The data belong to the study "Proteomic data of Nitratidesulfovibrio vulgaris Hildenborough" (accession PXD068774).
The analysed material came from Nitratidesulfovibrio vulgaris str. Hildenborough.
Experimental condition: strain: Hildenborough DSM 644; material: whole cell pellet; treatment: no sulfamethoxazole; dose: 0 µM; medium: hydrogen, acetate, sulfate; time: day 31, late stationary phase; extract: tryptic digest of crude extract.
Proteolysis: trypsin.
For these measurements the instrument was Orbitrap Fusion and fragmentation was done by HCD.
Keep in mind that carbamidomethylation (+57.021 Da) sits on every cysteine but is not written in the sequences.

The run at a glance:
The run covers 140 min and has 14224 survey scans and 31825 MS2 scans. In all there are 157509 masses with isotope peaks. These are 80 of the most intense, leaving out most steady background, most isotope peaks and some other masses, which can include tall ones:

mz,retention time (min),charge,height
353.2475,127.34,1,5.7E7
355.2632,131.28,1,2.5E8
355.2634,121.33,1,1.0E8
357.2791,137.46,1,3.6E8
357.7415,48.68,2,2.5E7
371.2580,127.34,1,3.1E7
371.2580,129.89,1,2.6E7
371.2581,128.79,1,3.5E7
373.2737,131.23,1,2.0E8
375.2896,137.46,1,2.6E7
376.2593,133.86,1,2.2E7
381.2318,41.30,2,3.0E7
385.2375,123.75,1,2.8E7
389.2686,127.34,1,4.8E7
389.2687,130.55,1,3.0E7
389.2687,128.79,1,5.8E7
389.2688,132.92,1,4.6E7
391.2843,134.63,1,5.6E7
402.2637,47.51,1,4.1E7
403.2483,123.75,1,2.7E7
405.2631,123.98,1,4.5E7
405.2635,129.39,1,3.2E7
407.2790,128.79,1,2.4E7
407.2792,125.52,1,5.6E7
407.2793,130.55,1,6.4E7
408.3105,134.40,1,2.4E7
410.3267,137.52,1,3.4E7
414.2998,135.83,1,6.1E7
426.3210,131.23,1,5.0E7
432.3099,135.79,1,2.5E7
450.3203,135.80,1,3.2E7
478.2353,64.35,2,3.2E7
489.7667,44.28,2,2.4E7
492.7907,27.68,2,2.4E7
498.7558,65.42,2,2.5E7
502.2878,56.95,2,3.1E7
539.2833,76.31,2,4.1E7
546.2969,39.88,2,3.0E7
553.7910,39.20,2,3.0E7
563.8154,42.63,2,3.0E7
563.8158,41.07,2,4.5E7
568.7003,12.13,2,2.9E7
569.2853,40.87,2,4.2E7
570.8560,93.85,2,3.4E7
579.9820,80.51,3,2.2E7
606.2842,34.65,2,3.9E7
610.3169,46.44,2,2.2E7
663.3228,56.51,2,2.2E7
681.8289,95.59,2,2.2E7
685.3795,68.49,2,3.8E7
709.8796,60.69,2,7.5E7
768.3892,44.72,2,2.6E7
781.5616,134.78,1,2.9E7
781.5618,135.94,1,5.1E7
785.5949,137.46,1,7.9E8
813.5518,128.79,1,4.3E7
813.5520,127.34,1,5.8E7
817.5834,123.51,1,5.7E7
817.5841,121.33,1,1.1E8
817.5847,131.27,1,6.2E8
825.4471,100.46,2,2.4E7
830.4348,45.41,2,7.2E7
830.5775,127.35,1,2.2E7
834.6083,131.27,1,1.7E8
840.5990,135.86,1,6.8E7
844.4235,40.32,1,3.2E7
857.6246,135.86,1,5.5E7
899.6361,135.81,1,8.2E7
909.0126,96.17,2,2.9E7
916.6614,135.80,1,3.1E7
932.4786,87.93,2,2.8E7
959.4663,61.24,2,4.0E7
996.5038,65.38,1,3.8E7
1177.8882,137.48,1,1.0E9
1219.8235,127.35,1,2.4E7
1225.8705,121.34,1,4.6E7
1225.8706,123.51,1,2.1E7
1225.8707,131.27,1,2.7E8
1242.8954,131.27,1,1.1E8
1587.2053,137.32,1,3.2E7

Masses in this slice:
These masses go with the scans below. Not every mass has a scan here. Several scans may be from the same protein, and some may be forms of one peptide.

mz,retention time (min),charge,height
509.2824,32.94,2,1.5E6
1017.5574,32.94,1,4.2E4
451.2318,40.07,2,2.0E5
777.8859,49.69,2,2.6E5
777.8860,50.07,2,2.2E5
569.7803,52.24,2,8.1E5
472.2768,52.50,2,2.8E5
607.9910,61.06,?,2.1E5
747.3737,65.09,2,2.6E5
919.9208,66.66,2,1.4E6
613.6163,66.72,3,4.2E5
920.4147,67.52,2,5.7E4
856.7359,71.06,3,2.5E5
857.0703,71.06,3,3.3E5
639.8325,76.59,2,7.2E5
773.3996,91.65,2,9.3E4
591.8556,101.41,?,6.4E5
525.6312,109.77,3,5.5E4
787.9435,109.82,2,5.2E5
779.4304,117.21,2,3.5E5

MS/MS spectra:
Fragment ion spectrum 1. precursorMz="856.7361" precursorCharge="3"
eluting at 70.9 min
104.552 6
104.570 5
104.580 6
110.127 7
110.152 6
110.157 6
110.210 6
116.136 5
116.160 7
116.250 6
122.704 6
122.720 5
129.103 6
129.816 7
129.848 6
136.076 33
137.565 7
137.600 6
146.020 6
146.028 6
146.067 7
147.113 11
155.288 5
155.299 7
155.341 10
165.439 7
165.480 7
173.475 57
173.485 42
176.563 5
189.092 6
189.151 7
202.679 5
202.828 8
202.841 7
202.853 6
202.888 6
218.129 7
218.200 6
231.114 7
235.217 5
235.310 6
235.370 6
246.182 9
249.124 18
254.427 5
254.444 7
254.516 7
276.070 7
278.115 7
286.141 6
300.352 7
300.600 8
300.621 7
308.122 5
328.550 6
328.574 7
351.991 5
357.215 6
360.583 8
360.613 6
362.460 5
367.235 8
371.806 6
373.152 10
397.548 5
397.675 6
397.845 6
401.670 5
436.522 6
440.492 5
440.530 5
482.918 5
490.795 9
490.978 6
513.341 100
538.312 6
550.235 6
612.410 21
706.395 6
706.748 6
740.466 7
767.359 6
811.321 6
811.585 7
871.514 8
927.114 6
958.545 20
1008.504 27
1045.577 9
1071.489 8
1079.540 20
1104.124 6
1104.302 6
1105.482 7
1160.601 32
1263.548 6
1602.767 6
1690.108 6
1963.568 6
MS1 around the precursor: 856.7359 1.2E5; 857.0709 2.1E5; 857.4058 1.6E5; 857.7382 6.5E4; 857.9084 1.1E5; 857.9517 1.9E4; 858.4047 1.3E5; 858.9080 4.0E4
Best match: IDGVVCDDPVAANYALQQEEYAK (confidence 0.60)
Assignments: 136.076 [Imm-Y], 1008.504 [y8], 1079.540 [y9], 147.113 [y1], 129.103 [y1-H2O], 767.359 [y6], 286.141 [b3]
Probable co-eluting peptide: EFNYDSSMQVPGIVK, 2+, precursor 857.41. Ions: 246.182 [y2], 513.341 [y5], 612.410 [y6], 740.466 [y7], 871.514 [y8], 958.545 [y9], 1045.577 [y10], 1160.601 [y11]

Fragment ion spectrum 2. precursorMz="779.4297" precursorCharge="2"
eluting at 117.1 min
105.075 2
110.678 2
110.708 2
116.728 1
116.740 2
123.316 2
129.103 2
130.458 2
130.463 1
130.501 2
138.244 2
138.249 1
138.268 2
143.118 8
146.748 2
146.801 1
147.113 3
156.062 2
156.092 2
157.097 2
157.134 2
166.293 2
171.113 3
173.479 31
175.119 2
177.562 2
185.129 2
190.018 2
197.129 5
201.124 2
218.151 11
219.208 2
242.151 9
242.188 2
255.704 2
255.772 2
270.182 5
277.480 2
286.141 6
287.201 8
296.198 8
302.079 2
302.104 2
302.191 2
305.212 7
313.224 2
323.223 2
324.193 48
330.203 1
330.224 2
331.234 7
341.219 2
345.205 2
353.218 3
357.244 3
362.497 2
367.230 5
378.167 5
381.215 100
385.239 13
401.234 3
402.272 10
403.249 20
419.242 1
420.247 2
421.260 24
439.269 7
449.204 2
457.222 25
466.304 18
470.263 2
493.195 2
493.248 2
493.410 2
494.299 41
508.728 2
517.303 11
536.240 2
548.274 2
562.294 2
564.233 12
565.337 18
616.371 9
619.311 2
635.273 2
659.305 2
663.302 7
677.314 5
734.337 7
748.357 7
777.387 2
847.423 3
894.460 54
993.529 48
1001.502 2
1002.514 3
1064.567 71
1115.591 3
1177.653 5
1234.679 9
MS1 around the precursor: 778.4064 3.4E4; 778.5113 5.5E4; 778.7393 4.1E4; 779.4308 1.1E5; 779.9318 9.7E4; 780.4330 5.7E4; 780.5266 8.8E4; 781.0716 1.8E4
Best match: (pyro)-QIVGLAVDYVDAIAK (confidence 0.99)
Assignments: 381.215 [b4], 1064.567 [y10], 894.460 [y8], 993.529 [y9], 324.193 [b3], 494.299 [b5], 565.337 [b6], 466.304 [a5], 517.303 [y5], 218.151 [y2], 402.272 [y4], 616.371 [y6], 242.151 [internal-GLA], 1234.679 [y12], 143.118 [internal-GL-CO], 296.198 [a3], 331.234 [y3], 286.141 [internal-AVD], 197.129 [a2], 270.182 [internal-IVG], 378.167 [internal-VDY], 1177.653 [y11], 171.113 [internal-GL], 353.218 [a4], 147.113 [y1], 341.219 [internal-VGLA], 185.129 [internal-LA], 313.224 [y3-H2O], 157.134 [internal-LA-CO], 129.103 [y1-H2O], 449.204 [internal-AVDY], 493.195 [internal-DYVD], 157.097 [internal-VG], 201.124 [y2-NH3]

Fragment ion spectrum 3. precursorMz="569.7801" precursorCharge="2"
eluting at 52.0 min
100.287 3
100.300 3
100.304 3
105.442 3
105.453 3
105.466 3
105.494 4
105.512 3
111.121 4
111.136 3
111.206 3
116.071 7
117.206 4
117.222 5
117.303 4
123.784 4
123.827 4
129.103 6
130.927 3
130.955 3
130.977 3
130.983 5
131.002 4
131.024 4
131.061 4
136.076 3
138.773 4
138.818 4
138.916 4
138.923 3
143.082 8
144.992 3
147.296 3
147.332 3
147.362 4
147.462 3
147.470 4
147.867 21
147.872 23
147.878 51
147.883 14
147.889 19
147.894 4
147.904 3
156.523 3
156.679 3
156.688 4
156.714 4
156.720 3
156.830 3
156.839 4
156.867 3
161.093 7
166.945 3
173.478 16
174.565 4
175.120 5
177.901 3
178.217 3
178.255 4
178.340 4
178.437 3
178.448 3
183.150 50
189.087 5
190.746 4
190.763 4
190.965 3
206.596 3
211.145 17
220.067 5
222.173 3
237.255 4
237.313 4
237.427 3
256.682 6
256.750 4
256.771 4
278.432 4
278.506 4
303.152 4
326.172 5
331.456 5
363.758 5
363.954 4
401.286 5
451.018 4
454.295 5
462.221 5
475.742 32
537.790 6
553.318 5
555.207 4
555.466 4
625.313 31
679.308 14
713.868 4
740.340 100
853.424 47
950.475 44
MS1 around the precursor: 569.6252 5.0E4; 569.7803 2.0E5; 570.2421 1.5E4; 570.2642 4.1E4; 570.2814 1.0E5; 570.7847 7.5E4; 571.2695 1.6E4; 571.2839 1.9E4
Best match: STPIDTYWR (confidence 0.98)
Assignments: 740.340 [y5], 853.424 [y6], 950.475 [y7], 475.742 [y7++], 625.313 [y4], 161.093 [a2], 326.172 [internal-PID], 175.120 [y1], 189.087 [b2], 136.076 [Imm-Y]

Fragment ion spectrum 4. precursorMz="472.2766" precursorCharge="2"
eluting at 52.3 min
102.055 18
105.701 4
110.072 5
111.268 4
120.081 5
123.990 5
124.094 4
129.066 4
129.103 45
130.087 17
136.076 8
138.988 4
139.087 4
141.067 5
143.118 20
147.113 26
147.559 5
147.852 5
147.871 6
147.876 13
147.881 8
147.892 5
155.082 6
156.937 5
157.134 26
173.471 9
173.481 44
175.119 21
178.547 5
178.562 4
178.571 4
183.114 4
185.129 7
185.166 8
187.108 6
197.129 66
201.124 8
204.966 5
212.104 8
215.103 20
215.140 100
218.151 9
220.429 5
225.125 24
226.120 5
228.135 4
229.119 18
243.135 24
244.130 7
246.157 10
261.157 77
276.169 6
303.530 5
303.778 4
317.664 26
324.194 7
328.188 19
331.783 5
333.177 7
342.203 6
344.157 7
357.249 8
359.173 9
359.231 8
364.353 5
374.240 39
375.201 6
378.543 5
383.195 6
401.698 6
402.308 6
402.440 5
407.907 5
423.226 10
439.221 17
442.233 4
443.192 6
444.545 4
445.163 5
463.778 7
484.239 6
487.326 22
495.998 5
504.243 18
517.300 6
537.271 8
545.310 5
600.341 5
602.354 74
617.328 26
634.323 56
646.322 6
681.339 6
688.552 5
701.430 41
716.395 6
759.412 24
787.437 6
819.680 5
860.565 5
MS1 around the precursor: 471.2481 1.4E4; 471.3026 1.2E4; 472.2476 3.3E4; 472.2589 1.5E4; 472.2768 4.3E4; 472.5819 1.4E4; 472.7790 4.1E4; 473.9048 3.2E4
Best match: ELVDLINK (confidence 0.99)
Assignments: 215.140 [a2], 261.157 [y2], 602.354 [y5], 129.103 [y1-H2O], 374.240 [y3], 147.113 [y1], 225.125 [b2-H2O], 243.135 [b2], 487.326 [y4], 328.188 [internal-LVD], 102.055 [a1], 439.221 [b4-H2O], 130.087 [y1-NH3], 324.194 [b3-H2O], 244.130 [y2-NH3], 342.203 [b3]

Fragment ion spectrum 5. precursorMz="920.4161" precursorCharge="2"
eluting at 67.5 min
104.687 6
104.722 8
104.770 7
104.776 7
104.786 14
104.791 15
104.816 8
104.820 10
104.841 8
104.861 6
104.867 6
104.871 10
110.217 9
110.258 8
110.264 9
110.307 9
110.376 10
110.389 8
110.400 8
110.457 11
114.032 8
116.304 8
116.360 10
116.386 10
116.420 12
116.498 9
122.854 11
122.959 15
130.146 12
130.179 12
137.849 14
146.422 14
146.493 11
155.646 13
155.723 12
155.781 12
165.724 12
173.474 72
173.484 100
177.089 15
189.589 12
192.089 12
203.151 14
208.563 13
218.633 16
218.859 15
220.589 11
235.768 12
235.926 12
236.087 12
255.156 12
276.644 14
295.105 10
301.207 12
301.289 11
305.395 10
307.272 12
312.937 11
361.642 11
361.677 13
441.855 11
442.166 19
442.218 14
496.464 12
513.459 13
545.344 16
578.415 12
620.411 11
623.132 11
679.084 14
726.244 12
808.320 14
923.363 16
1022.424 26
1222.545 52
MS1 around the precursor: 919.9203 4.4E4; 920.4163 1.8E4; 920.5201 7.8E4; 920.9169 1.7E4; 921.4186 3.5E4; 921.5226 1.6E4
Best match: AN(deam)NFAVSLVDSCEEAGR (confidence 0.30); else ANN(deam)FAVSLVDSCEEAGR (confidence 0.25)
Assignments, assuming the first: 1222.545 [y11], 1022.424 [y9], 923.363 [y8], 808.320 [y7]

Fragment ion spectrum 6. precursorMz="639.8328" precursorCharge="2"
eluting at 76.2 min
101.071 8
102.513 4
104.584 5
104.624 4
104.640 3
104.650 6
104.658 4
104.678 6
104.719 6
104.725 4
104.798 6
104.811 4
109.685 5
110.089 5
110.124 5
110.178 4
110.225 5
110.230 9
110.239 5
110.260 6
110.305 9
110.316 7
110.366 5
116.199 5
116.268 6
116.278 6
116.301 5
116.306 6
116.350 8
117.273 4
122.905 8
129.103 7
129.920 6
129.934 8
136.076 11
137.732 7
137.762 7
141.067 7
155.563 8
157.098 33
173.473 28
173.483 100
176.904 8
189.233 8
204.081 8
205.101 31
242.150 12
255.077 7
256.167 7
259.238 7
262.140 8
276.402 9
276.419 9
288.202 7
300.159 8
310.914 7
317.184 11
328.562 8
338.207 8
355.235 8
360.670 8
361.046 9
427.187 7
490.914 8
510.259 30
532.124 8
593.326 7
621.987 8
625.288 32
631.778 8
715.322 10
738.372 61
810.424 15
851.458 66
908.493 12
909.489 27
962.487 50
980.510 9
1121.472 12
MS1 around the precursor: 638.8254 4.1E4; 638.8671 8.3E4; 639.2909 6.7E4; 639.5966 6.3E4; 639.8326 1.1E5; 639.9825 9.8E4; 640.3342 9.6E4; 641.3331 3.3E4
Best match: ADLQLLDTFDK (confidence 0.99)
Assignments: 851.458 [y7], 738.372 [y6], 962.487 [y8-NH3], 625.288 [y5], 510.259 [y4], 262.140 [y2], 300.159 [b3], 101.071 [Imm-Q], 355.235 [internal-LQL], 129.103 [y1-H2O]

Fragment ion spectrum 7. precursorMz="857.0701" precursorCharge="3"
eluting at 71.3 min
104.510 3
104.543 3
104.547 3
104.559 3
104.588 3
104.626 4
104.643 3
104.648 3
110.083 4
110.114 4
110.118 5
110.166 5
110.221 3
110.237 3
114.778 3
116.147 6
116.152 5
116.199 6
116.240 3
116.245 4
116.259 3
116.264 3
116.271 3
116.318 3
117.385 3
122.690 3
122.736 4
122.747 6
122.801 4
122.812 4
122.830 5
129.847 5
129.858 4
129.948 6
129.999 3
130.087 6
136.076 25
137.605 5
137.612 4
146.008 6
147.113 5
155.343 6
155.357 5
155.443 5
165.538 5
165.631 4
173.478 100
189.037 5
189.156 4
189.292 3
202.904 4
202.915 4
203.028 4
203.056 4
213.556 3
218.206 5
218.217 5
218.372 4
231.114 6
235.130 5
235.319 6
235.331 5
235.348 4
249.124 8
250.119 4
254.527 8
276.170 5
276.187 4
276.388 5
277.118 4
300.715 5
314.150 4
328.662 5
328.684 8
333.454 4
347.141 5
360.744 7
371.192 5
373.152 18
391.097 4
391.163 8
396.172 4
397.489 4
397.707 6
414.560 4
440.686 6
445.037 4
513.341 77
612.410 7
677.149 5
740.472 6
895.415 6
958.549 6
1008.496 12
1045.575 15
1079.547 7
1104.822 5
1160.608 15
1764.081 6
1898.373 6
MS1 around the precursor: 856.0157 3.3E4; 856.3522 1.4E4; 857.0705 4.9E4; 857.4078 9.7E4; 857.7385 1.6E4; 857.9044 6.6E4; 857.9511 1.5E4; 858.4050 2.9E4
Best match: IDGVVCDDPVAANYALQQEEYAK with an M+1 precursor (confidence 0.60)
Assignments: 136.076 [Imm-Y], 1008.496 [y8], 1079.547 [y9], 130.087 [y1-NH3], 895.415 [y7], 147.113 [y1]

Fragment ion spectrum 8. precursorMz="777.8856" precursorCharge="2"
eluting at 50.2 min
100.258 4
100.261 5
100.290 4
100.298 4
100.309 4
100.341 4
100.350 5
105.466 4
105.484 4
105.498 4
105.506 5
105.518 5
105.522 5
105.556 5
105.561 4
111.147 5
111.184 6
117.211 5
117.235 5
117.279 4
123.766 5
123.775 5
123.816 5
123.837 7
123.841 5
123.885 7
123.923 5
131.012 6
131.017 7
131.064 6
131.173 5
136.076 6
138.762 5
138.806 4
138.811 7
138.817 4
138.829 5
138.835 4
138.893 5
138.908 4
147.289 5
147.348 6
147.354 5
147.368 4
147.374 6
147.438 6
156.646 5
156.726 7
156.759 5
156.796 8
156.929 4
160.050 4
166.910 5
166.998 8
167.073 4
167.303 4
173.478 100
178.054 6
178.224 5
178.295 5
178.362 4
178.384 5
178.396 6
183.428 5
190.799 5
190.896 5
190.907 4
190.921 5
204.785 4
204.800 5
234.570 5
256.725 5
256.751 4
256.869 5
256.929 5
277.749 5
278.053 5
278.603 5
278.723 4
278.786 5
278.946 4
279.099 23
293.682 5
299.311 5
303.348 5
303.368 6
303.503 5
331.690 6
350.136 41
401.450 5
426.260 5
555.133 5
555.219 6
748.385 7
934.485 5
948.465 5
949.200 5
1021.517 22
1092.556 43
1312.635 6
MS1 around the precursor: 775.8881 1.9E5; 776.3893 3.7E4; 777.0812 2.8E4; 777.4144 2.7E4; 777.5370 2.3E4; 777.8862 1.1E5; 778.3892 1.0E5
Best match: YDAIASSVTITEER (confidence 0.90)
Assignments: 1092.556 [y10], 350.136 [b3], 279.099 [b2], 1021.517 [b10], 748.385 [y6], 136.076 [Imm-Y], 934.485 [y8]

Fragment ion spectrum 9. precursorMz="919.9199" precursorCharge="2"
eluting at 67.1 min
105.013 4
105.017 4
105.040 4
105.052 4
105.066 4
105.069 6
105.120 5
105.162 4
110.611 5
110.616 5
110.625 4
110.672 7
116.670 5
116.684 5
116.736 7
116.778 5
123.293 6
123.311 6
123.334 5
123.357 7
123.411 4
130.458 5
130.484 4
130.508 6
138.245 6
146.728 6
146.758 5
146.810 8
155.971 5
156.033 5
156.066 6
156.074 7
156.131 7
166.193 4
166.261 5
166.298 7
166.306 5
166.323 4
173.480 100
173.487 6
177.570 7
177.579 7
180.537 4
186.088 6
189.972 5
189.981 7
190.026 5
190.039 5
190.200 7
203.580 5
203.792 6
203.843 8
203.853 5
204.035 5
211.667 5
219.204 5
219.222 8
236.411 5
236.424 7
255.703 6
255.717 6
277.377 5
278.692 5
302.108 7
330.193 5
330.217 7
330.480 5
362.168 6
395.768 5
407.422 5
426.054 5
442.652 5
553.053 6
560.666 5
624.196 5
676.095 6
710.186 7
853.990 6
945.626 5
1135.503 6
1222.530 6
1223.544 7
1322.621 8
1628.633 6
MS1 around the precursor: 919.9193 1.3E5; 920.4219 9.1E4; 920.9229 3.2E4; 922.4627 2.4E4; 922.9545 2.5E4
Best match: ANNFAVSLVDSCEEAGR (confidence 0.60)
Assignments: 1223.544 [y11 iso1], 1135.503 [y10], 1222.530 [y11], 186.088 [b2]

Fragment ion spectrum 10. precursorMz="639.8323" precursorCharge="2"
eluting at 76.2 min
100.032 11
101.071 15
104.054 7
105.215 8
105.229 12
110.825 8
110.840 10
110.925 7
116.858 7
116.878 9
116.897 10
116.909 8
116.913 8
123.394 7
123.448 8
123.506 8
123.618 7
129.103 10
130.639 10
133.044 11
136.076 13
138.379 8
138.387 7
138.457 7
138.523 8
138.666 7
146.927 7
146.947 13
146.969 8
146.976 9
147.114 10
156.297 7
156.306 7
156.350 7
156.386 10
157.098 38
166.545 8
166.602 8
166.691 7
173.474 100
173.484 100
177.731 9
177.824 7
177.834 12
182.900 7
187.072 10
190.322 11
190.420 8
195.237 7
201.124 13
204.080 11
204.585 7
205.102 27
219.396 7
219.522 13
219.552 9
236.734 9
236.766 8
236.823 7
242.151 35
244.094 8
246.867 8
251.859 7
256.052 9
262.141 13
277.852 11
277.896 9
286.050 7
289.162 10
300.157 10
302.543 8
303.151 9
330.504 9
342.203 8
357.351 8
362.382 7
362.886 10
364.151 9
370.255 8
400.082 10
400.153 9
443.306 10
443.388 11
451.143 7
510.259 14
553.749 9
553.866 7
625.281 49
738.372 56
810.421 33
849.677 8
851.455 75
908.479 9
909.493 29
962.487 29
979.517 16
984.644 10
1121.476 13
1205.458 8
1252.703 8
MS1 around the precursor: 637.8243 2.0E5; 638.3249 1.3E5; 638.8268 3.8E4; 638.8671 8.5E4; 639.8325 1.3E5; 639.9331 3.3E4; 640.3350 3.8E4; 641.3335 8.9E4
The same precursor as scan 6 and at about the same time. Recurring here: that scan's b3, y2, y4, y5, y6 and y7.
Best match: ADLQLLDTFDK (confidence 0.99)
Assignments: 851.455 [y7], 738.372 [y6], 625.281 [y5], 962.487 [y8-NH3], 979.517 [y8], 101.071 [Imm-Q], 510.259 [y4], 262.141 [y2], 129.103 [y1-H2O], 147.114 [y1], 187.072 [b2], 300.157 [b3], 364.151 [internal-DTF], 342.203 [internal-LLD]

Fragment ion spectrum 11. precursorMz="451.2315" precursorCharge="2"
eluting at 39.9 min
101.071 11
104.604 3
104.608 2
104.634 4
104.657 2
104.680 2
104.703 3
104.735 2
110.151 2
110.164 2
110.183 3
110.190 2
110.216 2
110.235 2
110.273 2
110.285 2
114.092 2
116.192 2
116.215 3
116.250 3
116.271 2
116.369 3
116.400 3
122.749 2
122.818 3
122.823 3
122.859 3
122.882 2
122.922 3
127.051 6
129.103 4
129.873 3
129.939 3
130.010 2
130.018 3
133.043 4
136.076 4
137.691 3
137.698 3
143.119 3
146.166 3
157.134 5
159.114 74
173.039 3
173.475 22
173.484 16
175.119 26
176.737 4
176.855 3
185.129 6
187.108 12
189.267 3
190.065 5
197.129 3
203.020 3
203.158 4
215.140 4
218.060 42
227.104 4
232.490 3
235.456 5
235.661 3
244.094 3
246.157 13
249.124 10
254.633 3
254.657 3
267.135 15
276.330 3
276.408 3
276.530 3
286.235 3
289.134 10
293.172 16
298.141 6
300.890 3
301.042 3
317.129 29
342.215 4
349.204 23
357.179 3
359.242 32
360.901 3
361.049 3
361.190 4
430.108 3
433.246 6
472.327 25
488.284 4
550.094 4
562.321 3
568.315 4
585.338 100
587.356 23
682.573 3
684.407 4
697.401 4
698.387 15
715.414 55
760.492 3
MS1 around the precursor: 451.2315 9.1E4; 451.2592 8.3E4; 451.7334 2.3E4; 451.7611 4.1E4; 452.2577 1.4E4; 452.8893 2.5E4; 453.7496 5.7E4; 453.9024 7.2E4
Best match: CGVPEALR (confidence 0.98)
Assignments: 585.338 [y5], 218.060 [b2], 359.242 [y3], 317.129 [b3], 175.119 [y1], 293.172 [y5++], 289.134 [a3], 298.141 [internal-PEA], 190.065 [a2], 568.315 [y5-NH3], 684.407 [y6], 342.215 [y3-NH3], 488.284 [y4], 133.043 [a1]

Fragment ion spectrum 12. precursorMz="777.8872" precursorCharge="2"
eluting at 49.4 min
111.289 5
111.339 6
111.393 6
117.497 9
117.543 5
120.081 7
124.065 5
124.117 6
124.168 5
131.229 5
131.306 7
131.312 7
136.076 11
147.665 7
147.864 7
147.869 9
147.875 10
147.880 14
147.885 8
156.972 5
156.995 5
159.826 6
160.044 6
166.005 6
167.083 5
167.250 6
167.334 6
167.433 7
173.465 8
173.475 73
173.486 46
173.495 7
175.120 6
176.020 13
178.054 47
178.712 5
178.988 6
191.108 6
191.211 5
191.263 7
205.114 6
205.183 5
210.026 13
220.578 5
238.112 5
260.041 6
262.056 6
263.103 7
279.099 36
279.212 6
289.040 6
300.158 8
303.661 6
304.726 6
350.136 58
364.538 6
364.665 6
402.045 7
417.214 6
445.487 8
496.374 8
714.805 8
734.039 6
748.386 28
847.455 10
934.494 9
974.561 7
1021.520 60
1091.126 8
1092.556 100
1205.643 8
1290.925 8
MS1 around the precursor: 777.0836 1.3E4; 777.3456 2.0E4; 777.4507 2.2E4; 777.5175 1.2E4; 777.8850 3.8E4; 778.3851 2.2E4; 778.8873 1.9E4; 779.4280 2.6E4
Same precursor as scan 8. Shared peaks include scan 8's b2, b3, b10, y6, y8 and y10.
Best match: YDAIASSVTITEER (confidence 0.99)
Assignments: 1092.556 [y10], 1021.520 [b10], 350.136 [b3], 279.099 [b2], 748.386 [y6], 136.076 [Imm-Y], 847.455 [y7], 934.494 [y8], 300.158 [internal-DAI], 1205.643 [y11], 175.120 [y1]

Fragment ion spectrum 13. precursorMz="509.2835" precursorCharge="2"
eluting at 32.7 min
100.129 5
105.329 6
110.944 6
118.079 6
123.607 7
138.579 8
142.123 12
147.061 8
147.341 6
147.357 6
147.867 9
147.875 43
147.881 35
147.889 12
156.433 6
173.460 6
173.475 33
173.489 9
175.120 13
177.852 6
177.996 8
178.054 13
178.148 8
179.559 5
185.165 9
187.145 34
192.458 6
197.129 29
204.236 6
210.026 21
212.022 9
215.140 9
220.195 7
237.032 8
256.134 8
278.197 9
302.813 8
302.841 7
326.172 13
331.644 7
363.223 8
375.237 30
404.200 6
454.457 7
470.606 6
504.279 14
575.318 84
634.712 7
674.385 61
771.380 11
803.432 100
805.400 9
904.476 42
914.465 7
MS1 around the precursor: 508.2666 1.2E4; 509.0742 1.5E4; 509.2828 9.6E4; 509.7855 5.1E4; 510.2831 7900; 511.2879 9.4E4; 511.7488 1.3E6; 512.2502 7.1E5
Best match: LTEVAESLR (confidence 0.99)
Assignments: 803.432 [y7], 575.318 [y5], 674.385 [y6], 904.476 [y8], 187.145 [a2], 375.237 [y3], 197.129 [b2-H2O], 504.279 [y4], 326.172 [b3-H2O], 175.120 [y1], 215.140 [b2]

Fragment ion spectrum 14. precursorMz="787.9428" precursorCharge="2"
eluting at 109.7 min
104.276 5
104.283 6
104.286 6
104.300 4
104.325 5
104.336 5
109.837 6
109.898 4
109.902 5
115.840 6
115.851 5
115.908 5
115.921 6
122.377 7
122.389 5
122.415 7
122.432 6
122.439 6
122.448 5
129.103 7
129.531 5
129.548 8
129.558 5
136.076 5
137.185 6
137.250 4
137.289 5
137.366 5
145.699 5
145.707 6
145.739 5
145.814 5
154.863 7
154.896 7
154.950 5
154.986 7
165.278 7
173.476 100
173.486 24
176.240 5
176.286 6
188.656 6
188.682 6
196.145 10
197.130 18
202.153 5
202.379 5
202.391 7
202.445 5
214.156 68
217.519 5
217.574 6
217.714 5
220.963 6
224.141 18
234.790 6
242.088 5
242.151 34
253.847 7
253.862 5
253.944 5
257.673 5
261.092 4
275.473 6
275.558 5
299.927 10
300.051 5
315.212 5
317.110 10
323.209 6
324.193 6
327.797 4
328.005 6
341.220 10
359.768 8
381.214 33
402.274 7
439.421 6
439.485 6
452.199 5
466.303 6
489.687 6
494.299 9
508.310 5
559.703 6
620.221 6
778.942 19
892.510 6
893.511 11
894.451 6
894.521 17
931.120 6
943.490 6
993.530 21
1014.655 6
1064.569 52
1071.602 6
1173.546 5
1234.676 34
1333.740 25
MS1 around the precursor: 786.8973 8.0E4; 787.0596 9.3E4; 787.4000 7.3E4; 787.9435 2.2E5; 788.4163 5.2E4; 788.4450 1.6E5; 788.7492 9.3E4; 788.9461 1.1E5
Compared with scan 2, the neutral mass is about 17.03 Da heavier. Shared peaks include scan 2's y4, y9, y10 and y12. Moved by the same mass: that scan's b3 to 341.220.
Best match: QIVGLAVDYVDAIAK (confidence 0.90)
Assignments: 214.156 [a2], 1064.569 [y10], 242.151 [b2], 1234.676 [y12], 381.214 [b4-NH3], 1333.740 [y13], 993.530 [y9], 778.942 [p-H2O++], 224.141 [b2-H2O], 341.220 [b3], 494.299 [b5-NH3], 402.274 [y4], 129.103 [y1-H2O], 323.209 [b3-H2O], 324.193 [b3-NH3], 136.076 [Imm-Y]

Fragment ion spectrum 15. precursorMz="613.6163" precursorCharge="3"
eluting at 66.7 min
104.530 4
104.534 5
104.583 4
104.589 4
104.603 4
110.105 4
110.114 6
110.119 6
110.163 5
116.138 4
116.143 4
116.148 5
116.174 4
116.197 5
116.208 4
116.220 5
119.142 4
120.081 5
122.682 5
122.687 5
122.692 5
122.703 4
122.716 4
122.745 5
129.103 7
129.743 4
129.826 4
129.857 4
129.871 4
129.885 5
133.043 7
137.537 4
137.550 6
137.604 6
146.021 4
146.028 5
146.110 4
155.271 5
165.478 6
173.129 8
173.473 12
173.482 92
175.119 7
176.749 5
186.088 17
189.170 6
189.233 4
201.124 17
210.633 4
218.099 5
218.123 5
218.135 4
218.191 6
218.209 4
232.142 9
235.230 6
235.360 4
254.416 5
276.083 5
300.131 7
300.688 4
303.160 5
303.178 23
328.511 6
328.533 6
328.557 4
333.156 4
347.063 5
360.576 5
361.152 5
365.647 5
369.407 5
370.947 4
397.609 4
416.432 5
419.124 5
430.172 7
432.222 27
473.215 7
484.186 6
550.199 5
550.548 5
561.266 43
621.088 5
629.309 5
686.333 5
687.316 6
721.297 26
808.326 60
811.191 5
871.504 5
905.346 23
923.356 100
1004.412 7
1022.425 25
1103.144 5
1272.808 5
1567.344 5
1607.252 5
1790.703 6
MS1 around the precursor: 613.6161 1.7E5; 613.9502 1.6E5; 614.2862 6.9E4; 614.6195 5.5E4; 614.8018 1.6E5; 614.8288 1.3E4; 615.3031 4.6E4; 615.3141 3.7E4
Best match: ANNFAVSLVDSCEEAGR (confidence 0.99)
Assignments: 923.356 [y8], 808.326 [y7], 561.266 [y5], 432.222 [y4], 721.297 [y6], 1022.425 [y9], 303.178 [y3], 905.346 [y8-H2O], 186.088 [b2], 201.124 [internal-SL], 232.142 [y2], 173.129 [internal-SL-CO], 175.119 [y1], 1004.412 [y9-H2O], 300.131 [b3], 133.043 [Imm-C(cam)], 430.172 [b4-NH3], 687.316 [b7-NH3], 419.124 [internal-CEE], 686.333 [b7-H2O], 361.152 [y6++], 120.081 [Imm-F], 333.156 [internal-NFA]

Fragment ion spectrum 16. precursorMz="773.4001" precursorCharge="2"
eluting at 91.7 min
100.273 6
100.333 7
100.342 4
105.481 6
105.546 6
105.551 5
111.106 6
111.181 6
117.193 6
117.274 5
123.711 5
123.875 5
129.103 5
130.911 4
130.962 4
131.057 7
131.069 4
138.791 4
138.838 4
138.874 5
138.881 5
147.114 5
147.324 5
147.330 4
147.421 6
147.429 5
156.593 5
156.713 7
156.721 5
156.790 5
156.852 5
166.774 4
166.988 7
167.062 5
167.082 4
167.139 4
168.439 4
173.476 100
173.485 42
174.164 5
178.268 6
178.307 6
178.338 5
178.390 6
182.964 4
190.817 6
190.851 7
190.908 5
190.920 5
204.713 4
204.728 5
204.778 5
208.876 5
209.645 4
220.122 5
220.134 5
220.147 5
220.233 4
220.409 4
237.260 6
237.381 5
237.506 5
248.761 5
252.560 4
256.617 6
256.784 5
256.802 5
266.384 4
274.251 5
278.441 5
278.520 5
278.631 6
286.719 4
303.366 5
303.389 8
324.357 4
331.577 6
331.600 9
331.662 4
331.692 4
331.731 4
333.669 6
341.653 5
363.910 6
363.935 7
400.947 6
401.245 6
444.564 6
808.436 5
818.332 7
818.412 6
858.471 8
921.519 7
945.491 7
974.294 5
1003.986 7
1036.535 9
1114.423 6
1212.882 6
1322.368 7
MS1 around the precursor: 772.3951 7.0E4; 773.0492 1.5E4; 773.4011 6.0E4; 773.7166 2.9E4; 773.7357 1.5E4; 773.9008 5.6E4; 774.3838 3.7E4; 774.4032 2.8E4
Best match: (pyro)-QRADLQLLDTFDK (confidence 0.25)
Assignments: 1036.535 [b9], 921.519 [b8], 808.436 [b7], 129.103 [y1-H2O], 147.114 [y1]

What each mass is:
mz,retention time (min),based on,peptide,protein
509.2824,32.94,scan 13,LTEVAESLR,LUD domain-containing protein (Q72A59)
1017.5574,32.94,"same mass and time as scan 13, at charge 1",LTEVAESLR,LUD domain-containing protein (Q72A59)
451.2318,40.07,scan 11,CGVPEALR,LUD domain-containing protein (Q72A59)
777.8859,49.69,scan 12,YDAIASSVTITEER,"Amino acid ABC transporter, periplasmic amino acid-binding protein (Q72CP5)"
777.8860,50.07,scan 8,YDAIASSVTITEER,"Amino acid ABC transporter, periplasmic amino acid-binding protein (Q72CP5)"
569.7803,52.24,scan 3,STPIDTYWR,LUD domain-containing protein (Q72A59)
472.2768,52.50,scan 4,ELVDLINK,"Amino acid ABC transporter, periplasmic amino acid-binding protein (Q72CP5)"
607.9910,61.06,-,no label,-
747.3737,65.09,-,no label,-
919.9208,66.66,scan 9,ANNFAVSLVDSCEEAGR (uncertain),"LUD domain-containing protein (Q72A59), if the peptide is right"
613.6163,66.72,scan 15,ANNFAVSLVDSCEEAGR,LUD domain-containing protein (Q72A59)
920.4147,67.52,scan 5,AN(deam)NFAVSLVDSCEEAGR (only a guess),"LUD domain-containing protein (Q72A59), if the peptide is right"
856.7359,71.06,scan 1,IDGVVCDDPVAANYALQQEEYAK (uncertain),"Amino acid ABC transporter, periplasmic amino acid-binding protein (Q72CP5), if the peptide is right"
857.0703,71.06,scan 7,IDGVVCDDPVAANYALQQEEYAK with an M+1 precursor (uncertain),"Amino acid ABC transporter, periplasmic amino acid-binding protein (Q72CP5), if the peptide is right"
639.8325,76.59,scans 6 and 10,ADLQLLDTFDK,LUD domain-containing protein (Q72A59)
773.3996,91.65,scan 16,(pyro)-QRADLQLLDTFDK (only a guess),"LUD domain-containing protein (Q72A59), if the peptide is right"
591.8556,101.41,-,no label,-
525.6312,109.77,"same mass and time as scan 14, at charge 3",QIVGLAVDYVDAIAK,"Amino acid ABC transporter, periplasmic amino acid-binding protein (Q72CP5)"
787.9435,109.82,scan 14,QIVGLAVDYVDAIAK,"Amino acid ABC transporter, periplasmic amino acid-binding protein (Q72CP5)"
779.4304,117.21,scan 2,(pyro)-QIVGLAVDYVDAIAK,"Amino acid ABC transporter, periplasmic amino acid-binding protein (Q72CP5)"

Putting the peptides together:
- Scans 2, 4, 8, 12 and 14: 3 peptides of Amino acid ABC transporter, periplasmic amino acid-binding protein (DVU_1238, Q72CP5). These scans cover residues 44-58, 83-96 and 218-225 of its 246 residues. Scans 1 and 7 may belong here too.
- Scans 3, 6, 10, 11, 13 and 15: 5 peptides of LUD domain-containing protein (DVU_2138, Q72A59). These scans cover residues 2-10, 13-38, 64-71 and 74-84 of its 217 residues. Scans 5, 9 and 16 may belong here too.